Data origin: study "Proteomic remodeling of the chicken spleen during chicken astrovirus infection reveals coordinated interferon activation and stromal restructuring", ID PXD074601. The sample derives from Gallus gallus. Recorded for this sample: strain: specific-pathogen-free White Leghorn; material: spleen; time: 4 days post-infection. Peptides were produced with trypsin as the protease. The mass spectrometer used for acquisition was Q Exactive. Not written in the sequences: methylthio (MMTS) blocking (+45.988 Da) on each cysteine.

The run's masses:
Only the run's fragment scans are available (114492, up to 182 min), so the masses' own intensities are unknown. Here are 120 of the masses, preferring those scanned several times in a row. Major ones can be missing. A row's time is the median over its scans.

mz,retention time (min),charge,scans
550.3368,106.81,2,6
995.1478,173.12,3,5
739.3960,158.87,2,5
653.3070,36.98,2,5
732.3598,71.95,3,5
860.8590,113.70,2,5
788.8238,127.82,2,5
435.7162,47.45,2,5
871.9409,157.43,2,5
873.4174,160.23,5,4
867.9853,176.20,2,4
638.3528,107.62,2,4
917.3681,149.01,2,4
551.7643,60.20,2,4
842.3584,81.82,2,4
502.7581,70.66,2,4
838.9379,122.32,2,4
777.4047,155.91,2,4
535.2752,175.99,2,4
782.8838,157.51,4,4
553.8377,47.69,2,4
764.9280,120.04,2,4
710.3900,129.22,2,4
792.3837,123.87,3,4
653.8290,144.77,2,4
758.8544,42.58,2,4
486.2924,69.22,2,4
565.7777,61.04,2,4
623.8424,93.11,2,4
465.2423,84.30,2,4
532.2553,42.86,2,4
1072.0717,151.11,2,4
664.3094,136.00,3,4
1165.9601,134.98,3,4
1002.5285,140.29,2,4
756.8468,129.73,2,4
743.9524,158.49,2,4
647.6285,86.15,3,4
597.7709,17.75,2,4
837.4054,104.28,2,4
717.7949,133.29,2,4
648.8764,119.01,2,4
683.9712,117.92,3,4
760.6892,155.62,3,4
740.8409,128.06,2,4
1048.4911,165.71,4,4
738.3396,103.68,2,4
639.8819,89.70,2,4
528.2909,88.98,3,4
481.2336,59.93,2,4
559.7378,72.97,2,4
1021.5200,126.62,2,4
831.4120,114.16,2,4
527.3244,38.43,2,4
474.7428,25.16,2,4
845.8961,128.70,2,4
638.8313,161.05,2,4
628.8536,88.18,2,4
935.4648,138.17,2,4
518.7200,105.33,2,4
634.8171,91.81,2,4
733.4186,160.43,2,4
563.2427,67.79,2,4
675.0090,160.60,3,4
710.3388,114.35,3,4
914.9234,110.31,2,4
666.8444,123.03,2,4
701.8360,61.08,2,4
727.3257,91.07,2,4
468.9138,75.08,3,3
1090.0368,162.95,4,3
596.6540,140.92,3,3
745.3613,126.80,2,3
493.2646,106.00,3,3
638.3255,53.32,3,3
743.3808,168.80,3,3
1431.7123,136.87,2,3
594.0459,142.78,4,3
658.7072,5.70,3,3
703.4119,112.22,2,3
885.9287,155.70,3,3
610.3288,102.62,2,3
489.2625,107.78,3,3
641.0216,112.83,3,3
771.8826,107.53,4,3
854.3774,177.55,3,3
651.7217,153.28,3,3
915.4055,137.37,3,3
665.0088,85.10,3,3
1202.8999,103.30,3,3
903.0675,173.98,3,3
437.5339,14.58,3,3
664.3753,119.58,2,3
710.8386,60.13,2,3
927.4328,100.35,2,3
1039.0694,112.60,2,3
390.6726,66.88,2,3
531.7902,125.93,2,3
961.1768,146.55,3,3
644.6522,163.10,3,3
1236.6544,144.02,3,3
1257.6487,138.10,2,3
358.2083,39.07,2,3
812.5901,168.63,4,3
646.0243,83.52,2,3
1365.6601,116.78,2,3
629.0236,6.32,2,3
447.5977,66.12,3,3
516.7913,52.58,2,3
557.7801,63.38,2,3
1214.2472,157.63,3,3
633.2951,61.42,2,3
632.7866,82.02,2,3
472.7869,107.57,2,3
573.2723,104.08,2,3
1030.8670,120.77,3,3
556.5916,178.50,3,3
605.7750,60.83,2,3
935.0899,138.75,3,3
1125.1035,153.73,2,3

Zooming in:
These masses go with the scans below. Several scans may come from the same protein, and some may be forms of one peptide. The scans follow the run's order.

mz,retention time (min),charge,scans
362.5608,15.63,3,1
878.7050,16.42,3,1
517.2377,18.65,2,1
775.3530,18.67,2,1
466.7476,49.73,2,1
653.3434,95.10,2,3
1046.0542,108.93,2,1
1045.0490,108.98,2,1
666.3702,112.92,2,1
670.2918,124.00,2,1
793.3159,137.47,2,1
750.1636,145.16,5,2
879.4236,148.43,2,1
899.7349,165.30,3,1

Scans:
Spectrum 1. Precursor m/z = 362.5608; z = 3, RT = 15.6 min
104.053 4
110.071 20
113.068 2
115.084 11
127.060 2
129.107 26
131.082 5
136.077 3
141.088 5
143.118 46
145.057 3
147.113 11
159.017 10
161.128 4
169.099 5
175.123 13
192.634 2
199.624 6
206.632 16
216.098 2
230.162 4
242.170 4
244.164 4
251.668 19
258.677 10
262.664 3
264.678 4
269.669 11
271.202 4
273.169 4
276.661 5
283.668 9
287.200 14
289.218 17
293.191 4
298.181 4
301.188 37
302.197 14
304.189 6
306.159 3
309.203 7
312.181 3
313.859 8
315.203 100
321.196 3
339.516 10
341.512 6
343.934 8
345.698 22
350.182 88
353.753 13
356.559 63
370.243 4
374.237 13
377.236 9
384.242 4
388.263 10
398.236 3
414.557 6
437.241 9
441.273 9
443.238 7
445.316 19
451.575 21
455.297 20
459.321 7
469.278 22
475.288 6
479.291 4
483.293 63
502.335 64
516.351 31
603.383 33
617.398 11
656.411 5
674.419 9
Peak labels: none
Peptide: no confident match

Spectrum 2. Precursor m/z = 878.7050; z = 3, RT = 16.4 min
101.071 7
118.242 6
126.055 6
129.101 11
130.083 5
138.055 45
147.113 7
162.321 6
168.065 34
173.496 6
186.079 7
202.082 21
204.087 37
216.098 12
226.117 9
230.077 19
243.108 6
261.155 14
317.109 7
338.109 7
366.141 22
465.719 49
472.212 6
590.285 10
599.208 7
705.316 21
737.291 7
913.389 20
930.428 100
Peak labels: 101.071 = immonium Q | 129.101 = y1-H2O | 147.113 = y1 | 202.082 = a2 | 216.098 = int(SQ) | 226.117 = int(PQ) | 230.077 = b2 | 243.108 = int(NQ) | 261.155 = y2 | 317.109 = b3 | 465.719 = y8++ | 472.212 = int(QTNQ) | 590.285 = y5 | 599.208 = b7-NH3 | 705.316 = y6 | 930.428 = y8
Peptide: DNSGGANSQTNQQSNSNPQDNNTNK 0.90

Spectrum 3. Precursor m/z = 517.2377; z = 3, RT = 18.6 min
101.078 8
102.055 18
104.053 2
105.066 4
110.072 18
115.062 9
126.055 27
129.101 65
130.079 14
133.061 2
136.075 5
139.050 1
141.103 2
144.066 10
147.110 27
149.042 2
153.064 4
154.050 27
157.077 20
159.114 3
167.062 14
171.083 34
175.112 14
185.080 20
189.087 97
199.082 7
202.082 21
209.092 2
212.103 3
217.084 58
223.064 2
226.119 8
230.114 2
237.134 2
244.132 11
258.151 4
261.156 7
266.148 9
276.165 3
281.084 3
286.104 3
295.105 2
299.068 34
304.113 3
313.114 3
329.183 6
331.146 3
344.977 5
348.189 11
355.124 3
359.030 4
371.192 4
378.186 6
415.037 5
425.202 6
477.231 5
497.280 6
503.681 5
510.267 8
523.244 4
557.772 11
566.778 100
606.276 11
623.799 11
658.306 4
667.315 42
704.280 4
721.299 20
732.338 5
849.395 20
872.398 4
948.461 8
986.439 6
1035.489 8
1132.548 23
Peak labels: 102.055 = immonium E | 129.101 = y1-H2O | 147.110 = y1 | 189.087 = a2 | 202.082 = int(SN) | 212.103 = int(NP) | 217.084 = b2 | 230.114 = y4-H2O++ | 244.132 = y2-NH3 | 261.156 = y2 | 286.104 = b3-H2O | 304.113 = b3 | 348.189 = y3 | 425.202 = y7++ | 477.231 = y4 | 557.772 = y10-H2O++ | 566.778 = y10++ | 606.276 = y5 | 623.799 = y11++ | 658.306 = y12-H2O++ | 667.315 = y12++ | 704.280 = y6-NH3 | 721.299 = y6 | 849.395 = y7 | 948.461 = y8 | 1035.489 = y9 | 1132.548 = y10
Peptide: SESNPSVKDEESNK 0.99

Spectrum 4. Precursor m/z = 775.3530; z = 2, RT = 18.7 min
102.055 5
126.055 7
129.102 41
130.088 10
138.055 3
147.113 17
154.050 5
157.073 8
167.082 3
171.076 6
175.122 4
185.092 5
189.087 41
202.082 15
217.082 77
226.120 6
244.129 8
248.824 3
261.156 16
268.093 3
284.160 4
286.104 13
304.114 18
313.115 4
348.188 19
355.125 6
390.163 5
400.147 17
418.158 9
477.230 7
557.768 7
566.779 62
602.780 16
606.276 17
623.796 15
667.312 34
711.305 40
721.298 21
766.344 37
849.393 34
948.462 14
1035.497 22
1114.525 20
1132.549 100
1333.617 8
Same neutral mass as scan 3, in a different charge state and at about the same time. The peaks in common include that scan's y6, y7, y8, y9, y10, y10++, y11++ and y12++.
Peak labels: 102.055 = immonium E | 129.102 = y1-H2O | 130.088 = y1-NH3 | 147.113 = y1 | 167.082 = int(PS-H2O) | 185.092 = int(PS) | 189.087 = a2 | 202.082 = int(SN) | 217.082 = b2 | 244.129 = y2-NH3 | 261.156 = y2 | 284.160 = int(PSV) | 286.104 = b3-H2O | 304.114 = b3 | 348.188 = y3 | 390.163 = a4 | 400.147 = b4-H2O | 418.158 = b4 | 477.230 = y4 | 557.768 = y10-H2O++ | 566.779 = y10++ | 606.276 = y5 | 623.796 = y11++ | 667.312 = y12++ | 721.298 = y6 | 766.344 = prec-H2O++ | 849.393 = y7 | 948.462 = y8 | 1035.497 = y9 | 1114.525 = y10-H2O | 1132.549 = y10 | 1333.617 = y12
Peptide: SESNPSVKDEESNK 0.99

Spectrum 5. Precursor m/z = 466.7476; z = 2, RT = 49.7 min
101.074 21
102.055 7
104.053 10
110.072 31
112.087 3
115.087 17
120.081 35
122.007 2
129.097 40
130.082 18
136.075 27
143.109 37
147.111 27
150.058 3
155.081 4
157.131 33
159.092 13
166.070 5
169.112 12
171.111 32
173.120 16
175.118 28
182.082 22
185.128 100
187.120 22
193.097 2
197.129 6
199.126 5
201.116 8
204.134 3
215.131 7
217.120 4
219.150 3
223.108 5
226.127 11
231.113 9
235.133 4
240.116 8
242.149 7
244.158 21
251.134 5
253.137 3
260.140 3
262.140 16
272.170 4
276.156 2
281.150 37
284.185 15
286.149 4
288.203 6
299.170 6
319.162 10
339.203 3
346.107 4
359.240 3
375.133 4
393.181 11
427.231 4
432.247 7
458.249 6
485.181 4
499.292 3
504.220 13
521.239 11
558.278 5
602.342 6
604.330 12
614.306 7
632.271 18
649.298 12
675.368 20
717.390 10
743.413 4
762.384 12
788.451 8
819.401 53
Peak labels: 104.053 = immonium M | 147.111 = y1 | 171.111 = b2 | 262.140 = y2 | 299.170 = int(GLQ) | 375.133 = int(QMD) | 393.181 = y3 | 427.231 = int(GLQQ) | 521.239 = y4 | 632.271 = y5-NH3 | 649.298 = y5 | 762.384 = y6 | 819.401 = y7
Peptide: LGLQQMDK 0.99

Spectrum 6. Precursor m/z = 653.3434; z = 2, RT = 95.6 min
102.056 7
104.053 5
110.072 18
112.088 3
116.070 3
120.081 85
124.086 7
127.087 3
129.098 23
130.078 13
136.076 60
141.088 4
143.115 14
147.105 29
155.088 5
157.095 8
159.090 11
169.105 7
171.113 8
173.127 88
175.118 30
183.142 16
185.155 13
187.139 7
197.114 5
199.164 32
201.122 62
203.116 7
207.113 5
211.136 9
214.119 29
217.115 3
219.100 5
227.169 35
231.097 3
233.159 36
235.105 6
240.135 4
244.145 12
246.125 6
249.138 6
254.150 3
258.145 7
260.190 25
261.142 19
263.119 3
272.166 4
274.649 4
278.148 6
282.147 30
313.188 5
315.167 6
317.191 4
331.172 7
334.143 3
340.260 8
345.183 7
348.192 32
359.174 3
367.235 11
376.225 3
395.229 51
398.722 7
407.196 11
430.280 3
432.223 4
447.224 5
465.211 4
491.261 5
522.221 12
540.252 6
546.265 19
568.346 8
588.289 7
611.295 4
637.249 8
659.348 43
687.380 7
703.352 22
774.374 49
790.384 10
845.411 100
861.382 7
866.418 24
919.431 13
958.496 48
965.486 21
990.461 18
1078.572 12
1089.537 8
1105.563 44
Peak labels: 102.056 = immonium E | 112.088 = immonium R-NH3 | 120.081 = immonium F | 173.127 = a2 | 175.118 = y1 | 201.122 = b2 | 348.192 = b3 | 432.223 = y3 | 447.224 = int(FLAD) | 546.265 = y4 | 659.348 = y5 | 774.374 = y6 | 845.411 = y7 | 958.496 = y8 | 1105.563 = y9
Peptide: SIFLADINQER 0.99

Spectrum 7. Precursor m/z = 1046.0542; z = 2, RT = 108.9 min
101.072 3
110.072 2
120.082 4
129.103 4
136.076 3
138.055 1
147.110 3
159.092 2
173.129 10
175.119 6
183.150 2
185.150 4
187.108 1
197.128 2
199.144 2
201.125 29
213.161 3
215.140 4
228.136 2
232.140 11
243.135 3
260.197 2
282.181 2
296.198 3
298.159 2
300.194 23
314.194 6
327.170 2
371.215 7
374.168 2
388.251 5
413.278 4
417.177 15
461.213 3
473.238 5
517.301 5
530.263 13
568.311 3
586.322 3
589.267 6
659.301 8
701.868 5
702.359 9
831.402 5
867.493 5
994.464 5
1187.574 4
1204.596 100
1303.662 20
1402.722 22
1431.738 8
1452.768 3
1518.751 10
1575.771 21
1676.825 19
Peak labels: 101.072 = immonium Q | 136.076 = immonium Y | 173.129 = a2 | 175.119 = y1 | 197.128 = int(VP) | 199.144 = int(VV) | 201.125 = b2 | 213.161 = int(VL) | 215.140 = int(LT) | 228.136 = int(QV) | 232.140 = y2 | 243.135 = int(EL) | 282.181 = b3-H2O | 300.194 = b3 | 374.168 = int(TGSQ) | 413.278 = b4 | 461.213 = y4 | 589.267 = y5 | 702.359 = y6 | 831.402 = y7 | 867.493 = b9-H2O | 994.464 = y8 | 1187.574 = y10-NH3 | 1204.596 = y10 | 1303.662 = y11 | 1431.738 = y12 | 1518.751 = y13 | 1575.771 = y14 | 1676.825 = y15
Peptide: TVVLTGSQVPIYELQNDGR via the M+2 peak 0.99

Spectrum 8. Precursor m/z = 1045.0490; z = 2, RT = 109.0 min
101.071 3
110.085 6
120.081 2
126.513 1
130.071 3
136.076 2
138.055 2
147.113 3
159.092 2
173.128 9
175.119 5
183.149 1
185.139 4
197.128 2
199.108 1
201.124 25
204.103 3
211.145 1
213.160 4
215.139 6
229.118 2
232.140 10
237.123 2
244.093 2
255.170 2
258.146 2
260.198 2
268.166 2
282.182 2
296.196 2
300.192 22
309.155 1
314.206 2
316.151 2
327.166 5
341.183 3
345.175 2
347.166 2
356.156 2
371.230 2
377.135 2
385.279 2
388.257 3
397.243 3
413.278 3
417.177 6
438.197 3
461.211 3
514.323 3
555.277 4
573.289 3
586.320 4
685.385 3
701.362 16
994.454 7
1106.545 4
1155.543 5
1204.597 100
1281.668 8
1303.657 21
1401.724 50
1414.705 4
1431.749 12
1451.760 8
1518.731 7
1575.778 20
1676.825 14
Peak labels: 101.071 = immonium Q | 136.076 = immonium Y | 173.128 = a2 | 175.119 = y1 | 183.149 = int(PI-CO) | 197.128 = int(VP) | 201.124 = b2 | 211.145 = int(PI) | 213.160 = int(VL) | 215.139 = int(LT) | 232.140 = y2 | 282.182 = b3-H2O | 296.196 = int(VLT-H2O) | 300.192 = b3 | 314.206 = int(VLT) | 347.166 = y3 | 371.230 = int(VLTG) | 385.279 = a4 | 413.278 = b4 | 461.211 = y4 | 514.323 = b5 | 994.454 = y8 | 1204.597 = y10 | 1303.657 = y11 | 1414.705 = y12-NH3 | 1575.778 = y14 | 1676.825 = y15
Peptide: TVVLTGSQVPIYELQNDGR 0.99

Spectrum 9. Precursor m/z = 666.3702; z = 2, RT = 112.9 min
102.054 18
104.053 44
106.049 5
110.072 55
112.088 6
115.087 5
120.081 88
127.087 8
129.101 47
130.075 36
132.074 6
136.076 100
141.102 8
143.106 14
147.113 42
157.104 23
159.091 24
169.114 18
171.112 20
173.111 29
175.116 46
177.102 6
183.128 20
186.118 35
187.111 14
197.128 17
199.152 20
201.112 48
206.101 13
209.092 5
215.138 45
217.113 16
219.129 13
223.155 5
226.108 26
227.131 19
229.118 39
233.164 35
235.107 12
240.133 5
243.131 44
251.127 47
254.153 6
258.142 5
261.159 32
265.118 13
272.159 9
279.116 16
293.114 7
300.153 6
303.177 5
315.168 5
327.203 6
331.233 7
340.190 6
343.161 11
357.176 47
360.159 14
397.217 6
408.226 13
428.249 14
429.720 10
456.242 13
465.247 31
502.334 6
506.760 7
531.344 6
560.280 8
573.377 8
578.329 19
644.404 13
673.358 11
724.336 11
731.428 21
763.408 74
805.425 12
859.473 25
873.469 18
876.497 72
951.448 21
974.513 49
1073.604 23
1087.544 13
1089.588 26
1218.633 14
Peak labels: 102.054 = immonium E | 104.053 = immonium M | 129.101 = y1-H2O | 147.113 = y1 | 229.118 = b2 | 331.233 = y3 | 360.159 = b3 | 531.344 = y5 | 731.428 = y7 | 859.473 = y8 | 1218.633 = y11
Peptide: IDMLQAEVTALK 0.80

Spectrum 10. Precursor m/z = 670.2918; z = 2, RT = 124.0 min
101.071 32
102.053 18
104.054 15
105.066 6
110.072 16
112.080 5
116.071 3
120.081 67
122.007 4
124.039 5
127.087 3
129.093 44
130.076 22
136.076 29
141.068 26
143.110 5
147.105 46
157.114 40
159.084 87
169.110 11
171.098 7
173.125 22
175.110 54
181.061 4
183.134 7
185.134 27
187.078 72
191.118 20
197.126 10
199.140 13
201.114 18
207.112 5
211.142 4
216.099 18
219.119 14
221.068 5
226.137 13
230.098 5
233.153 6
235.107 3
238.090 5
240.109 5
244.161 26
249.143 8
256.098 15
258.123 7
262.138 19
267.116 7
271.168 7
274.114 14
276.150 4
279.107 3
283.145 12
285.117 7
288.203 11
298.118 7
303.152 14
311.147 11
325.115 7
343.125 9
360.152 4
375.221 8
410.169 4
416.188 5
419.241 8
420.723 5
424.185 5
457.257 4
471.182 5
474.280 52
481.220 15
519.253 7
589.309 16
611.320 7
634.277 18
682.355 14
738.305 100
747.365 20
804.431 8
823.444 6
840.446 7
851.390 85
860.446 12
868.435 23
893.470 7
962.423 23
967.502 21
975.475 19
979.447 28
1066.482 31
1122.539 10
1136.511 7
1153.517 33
Peak labels: 101.071 = immonium Q | 288.203 = y2 | 343.125 = b4-H2O | 457.257 = y3-NH3 | 471.182 = b5-H2O | 474.280 = y3 | 481.220 = y7-H2O++ | 589.309 = y4 | 738.305 = y5 | 851.390 = y6 | 962.423 = y7-NH3 | 979.447 = y7 | 1066.482 = y8 | 1153.517 = y9
Peptide: GESSQICDWIR 0.99

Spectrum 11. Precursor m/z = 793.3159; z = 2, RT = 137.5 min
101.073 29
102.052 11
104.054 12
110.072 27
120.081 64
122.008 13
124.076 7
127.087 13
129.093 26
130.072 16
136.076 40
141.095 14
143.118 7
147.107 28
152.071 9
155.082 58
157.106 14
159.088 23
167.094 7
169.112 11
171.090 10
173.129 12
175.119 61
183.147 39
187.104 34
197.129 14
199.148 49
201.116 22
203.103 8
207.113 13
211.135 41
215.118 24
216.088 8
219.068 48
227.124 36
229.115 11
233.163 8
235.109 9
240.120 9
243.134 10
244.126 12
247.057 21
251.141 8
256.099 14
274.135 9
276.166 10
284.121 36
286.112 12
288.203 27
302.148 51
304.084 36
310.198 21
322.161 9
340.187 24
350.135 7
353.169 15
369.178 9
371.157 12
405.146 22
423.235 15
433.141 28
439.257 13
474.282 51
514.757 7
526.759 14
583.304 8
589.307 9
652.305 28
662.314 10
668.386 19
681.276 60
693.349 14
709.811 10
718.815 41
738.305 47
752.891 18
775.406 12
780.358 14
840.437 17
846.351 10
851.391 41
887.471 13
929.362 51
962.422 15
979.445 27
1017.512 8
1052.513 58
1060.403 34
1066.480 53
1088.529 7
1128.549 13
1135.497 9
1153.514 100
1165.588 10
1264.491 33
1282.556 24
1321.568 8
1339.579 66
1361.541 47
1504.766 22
Compared with scan 10, this peptide measures about 246.05 Da heavier. Recurring here: that scan's y2, y3, y4, y5, y6, y7, y8 and y9.
Peak labels: 122.008 = a1 | 175.119 = y1 | 247.057 = b2 | 288.203 = y2 | 371.157 = int(PGES) | 474.282 = y3 | 589.307 = y4 | 709.811 = y12-H2O++ | 718.815 = y12++ | 738.305 = y5 | 851.391 = y6 | 962.422 = y7-NH3 | 979.445 = y7 | 1066.480 = y8 | 1135.497 = y9-H2O | 1153.514 = y9 | 1282.556 = y10 | 1321.568 = y11-H2O | 1339.579 = y11
Peptide: CPGESSQICDWIR 0.99

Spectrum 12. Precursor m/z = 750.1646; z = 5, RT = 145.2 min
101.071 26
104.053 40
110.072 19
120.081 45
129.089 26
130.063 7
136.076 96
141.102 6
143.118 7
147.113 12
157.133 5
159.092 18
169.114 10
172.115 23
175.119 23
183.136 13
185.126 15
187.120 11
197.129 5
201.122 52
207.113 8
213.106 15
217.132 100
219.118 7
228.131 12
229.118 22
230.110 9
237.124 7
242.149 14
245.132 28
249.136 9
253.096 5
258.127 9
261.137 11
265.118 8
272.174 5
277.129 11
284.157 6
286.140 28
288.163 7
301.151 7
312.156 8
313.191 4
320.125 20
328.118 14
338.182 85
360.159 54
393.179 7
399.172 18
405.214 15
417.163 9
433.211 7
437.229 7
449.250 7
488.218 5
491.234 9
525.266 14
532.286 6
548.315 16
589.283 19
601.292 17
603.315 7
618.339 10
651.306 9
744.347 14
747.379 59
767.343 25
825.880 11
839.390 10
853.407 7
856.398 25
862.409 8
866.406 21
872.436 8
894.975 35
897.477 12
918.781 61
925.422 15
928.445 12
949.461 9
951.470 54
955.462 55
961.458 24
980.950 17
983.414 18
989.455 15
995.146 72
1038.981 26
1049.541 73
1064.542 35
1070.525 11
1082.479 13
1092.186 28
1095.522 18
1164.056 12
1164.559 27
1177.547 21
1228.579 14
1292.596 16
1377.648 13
Peak labels: 101.071 = immonium Q | 104.053 = immonium M | 110.072 = immonium H | 136.076 = immonium Y | 159.092 = immonium W | 175.119 = y1 | 201.122 = int(LD-CO) | 229.118 = int(LD) | 230.110 = int(TQ) | 237.124 = int(YT-CO) | 242.149 = int(LGA) | 245.132 = b2 | 265.118 = int(YT) | 286.140 = int(DLG) | 301.151 = int(TQA) | 338.182 = y2 | 360.159 = b3 | 393.179 = int(YTQ) | 405.214 = int(LGAY) | 525.266 = y8++ | 601.292 = b6 | 651.306 = y10++ | 744.347 = y11++ | 825.880 = y12++ | 839.390 = y6 | 918.781 = y22+++ | 925.422 = y14++ | 949.461 = b17++ | 961.458 = y23+++ | 980.950 = y15-NH3++ | 989.455 = y15++ | 995.146 = y24+++ | 1038.981 = y16++ | 1049.541 = y8 | 1092.186 = y27+++ | 1095.522 = y17++ | 1164.056 = y18++ | 1164.559 = y9 | 1228.579 = y19++ | 1292.596 = y20++ | 1377.648 = y22++
Peptide: MLDLGAYTQAVQEHLVQAQYWHDPLKEEDYR 0.99

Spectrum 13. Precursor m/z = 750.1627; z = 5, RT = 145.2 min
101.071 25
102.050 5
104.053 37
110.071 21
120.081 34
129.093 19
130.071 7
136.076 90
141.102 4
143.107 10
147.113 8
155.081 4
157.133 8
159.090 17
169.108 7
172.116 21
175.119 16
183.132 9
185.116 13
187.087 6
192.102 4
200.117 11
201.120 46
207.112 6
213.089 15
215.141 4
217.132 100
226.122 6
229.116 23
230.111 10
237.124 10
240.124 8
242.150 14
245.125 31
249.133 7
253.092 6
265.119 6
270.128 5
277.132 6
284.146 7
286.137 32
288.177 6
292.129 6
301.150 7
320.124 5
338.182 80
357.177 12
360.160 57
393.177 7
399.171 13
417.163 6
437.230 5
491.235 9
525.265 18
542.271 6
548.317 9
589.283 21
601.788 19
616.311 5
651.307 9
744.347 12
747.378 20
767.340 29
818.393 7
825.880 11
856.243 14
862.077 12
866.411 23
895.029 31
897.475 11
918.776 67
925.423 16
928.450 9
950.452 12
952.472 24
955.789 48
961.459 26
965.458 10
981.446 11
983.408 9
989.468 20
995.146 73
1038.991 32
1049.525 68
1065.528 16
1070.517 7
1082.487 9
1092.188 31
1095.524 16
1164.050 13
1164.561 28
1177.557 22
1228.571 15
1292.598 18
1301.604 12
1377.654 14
The same precursor as scan 12 and at about the same time. Shared peaks include that scan's y18++, y19++, y20++, y22++, y22+++, y23+++, y24+++ and y27+++.
Peak labels: 101.071 = immonium Q | 104.053 = immonium M | 110.071 = immonium H | 136.076 = immonium Y | 159.090 = immonium W | 175.119 = y1 | 229.116 = int(LD) | 230.111 = int(TQ) | 237.124 = int(YT-CO) | 242.150 = int(LGA) | 253.092 = int(HD) | 265.119 = int(YT) | 286.137 = int(DLG) | 292.129 = int(QY) | 301.150 = int(TQA) | 338.182 = y2 | 357.177 = int(VQE) | 360.160 = b3 | 393.177 = int(YTQ) | 525.265 = y8++ | 651.307 = y10++ | 744.347 = y11++ | 825.880 = y12++ | 862.077 = y20+++ | 918.776 = y22+++ | 925.423 = y14++ | 952.472 = y7 | 961.459 = y23+++ | 989.468 = y15++ | 995.146 = y24+++ | 1038.991 = y16++ | 1049.525 = y8 | 1092.188 = y27+++ | 1095.524 = y17++ | 1164.050 = y18++ | 1164.561 = y9 | 1228.571 = y19++ | 1292.598 = y20++ | 1301.604 = y10 | 1377.654 = y22++
Peptide: MLDLGAYTQAVQEHLVQAQYWHDPLKEEDYR 0.99

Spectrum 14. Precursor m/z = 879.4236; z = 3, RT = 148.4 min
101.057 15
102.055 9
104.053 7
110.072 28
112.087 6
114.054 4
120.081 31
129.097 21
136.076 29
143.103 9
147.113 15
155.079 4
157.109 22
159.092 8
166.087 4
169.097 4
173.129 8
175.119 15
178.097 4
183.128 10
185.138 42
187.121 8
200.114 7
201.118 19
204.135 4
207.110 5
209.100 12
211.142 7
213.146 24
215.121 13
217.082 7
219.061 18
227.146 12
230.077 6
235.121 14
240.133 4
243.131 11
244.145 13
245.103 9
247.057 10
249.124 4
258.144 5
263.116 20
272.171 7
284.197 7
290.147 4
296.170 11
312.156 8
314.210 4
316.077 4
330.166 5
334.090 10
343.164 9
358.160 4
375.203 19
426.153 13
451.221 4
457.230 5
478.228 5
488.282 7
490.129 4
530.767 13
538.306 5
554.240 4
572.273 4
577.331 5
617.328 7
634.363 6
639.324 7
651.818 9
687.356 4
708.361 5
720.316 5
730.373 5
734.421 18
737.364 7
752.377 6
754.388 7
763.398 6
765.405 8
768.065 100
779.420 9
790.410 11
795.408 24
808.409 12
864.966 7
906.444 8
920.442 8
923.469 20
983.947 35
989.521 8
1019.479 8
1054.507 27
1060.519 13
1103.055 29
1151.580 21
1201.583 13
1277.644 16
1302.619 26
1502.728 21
Peak labels: 104.053 = immonium M | 110.072 = immonium H | 112.087 = immonium R-NH3 | 120.081 = immonium F | 136.076 = immonium Y | 157.109 = y1-H2O | 175.119 = y1 | 219.061 = a2 | 240.133 = int(SIG-H2O) | 247.057 = b2 | 258.144 = int(SIG) | 272.171 = y2 | 316.077 = b3-H2O | 334.090 = b3 | 530.767 = y9++ | 639.324 = y5 | 651.818 = y12++ | 708.361 = y13++ | 768.065 = y21+++ | 795.408 = y7 | 808.409 = y15++ | 864.966 = y16++ | 906.444 = y8-NH3 | 923.469 = y8 | 1060.519 = y9 | 1103.055 = y20++ | 1151.580 = y21++ | 1302.619 = y12 | 1502.728 = y14
Peptide: CPSPPMFTLISIGGQHQGVYGFPR via the M+1 peak 0.99

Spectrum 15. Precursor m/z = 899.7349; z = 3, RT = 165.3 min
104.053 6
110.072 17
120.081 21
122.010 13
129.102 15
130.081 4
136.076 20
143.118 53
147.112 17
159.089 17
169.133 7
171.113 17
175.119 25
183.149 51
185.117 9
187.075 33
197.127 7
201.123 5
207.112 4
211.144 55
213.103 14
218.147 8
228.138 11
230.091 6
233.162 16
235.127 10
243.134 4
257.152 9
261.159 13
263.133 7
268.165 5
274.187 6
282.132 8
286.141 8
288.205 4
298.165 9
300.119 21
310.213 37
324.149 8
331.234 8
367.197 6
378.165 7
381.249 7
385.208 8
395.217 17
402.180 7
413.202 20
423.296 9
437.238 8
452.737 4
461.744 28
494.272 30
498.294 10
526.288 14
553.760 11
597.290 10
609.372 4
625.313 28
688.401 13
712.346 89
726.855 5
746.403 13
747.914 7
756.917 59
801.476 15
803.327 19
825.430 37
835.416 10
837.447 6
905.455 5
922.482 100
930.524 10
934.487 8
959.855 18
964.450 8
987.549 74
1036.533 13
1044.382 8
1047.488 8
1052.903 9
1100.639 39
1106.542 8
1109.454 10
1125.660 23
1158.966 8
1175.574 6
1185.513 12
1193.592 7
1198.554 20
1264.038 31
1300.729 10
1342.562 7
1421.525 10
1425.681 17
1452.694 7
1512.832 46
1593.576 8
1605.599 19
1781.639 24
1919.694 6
Peak labels: 104.053 = immonium M | 110.072 = immonium H | 136.076 = immonium Y | 143.118 = a2 | 171.113 = b2 | 175.119 = y1 | 268.165 = b3 | 274.187 = y2 | 310.213 = int(VPL) | 381.249 = b4 | 423.296 = int(PLVI) | 452.737 = y8-H2O++ | 461.744 = y8++ | 494.272 = y4 | 609.372 = int(PLVIW) | 625.313 = y5 | 712.346 = y6 | 825.430 = y7 | 905.455 = y8-NH3 | 922.482 = y8 | 959.855 = y17++ | 1036.533 = y9 | 1044.382 = y18-NH3++ | 1052.903 = y18++ | 1109.454 = y19++ | 1158.966 = y20++ | 1185.513 = y10 | 1264.038 = y22++ | 1781.639 = y16
Peptide: AVPLVIWHGMGDSCCNPLSMGYVR 0.99

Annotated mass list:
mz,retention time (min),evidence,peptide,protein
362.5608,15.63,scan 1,unassigned,-
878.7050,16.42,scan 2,DNSGGANSQTNQQSNSNPQDNNTNK,TGOLN2
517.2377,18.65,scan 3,SESNPSVKDEESNK,TGOLN2
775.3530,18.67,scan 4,SESNPSVKDEESNK,TGOLN2
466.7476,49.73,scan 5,LGLQQMDK,Palmitoyl-protein thioesterase 1 (Q5ZJT3)
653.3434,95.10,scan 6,SIFLADINQER,Palmitoyl-protein thioesterase 1 (Q5ZJT3)
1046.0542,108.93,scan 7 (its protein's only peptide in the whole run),TVVLTGSQVPIYELQNDGR via the M+2 peak,ASPG (rests on one peptide)
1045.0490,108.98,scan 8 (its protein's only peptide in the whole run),TVVLTGSQVPIYELQNDGR,ASPG (rests on one peptide)
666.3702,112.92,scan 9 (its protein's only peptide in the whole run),IDMLQAEVTALK (uncertain),"RAB3IL1, if the peptide is right (rests on one peptide)"
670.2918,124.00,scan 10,GESSQICDWIR,Palmitoyl-protein thioesterase 1 (Q5ZJT3)
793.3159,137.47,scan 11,CPGESSQICDWIR,Palmitoyl-protein thioesterase 1 (Q5ZJT3)
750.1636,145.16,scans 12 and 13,MLDLGAYTQAVQEHLVQAQYWHDPLKEEDYR,Palmitoyl-protein thioesterase 1 (Q5ZJT3)
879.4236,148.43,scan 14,CPSPPMFTLISIGGQHQGVYGFPR via the M+1 peak,Palmitoyl-protein thioesterase 1 (Q5ZJT3)
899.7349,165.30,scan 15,AVPLVIWHGMGDSCCNPLSMGYVR,Palmitoyl-protein thioesterase 1 (Q5ZJT3)

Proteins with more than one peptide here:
- Scans 2, 3 and 4: 2 peptides of Trans-golgi network protein 2 (TGOLN2, A0A8V0ZD15). These scans cover residues 43-56 and 193-217 of its 428 residues.
- Scans 5, 6, 10, 11, 12, 13, 14 and 15: 7 peptides of Palmitoyl-protein thioesterase 1 (RCJMB04_15o4, Q5ZJT3). These scans cover residues 28-51, 124-160, 162-192, 195-205 and 265-272 of its 302 residues.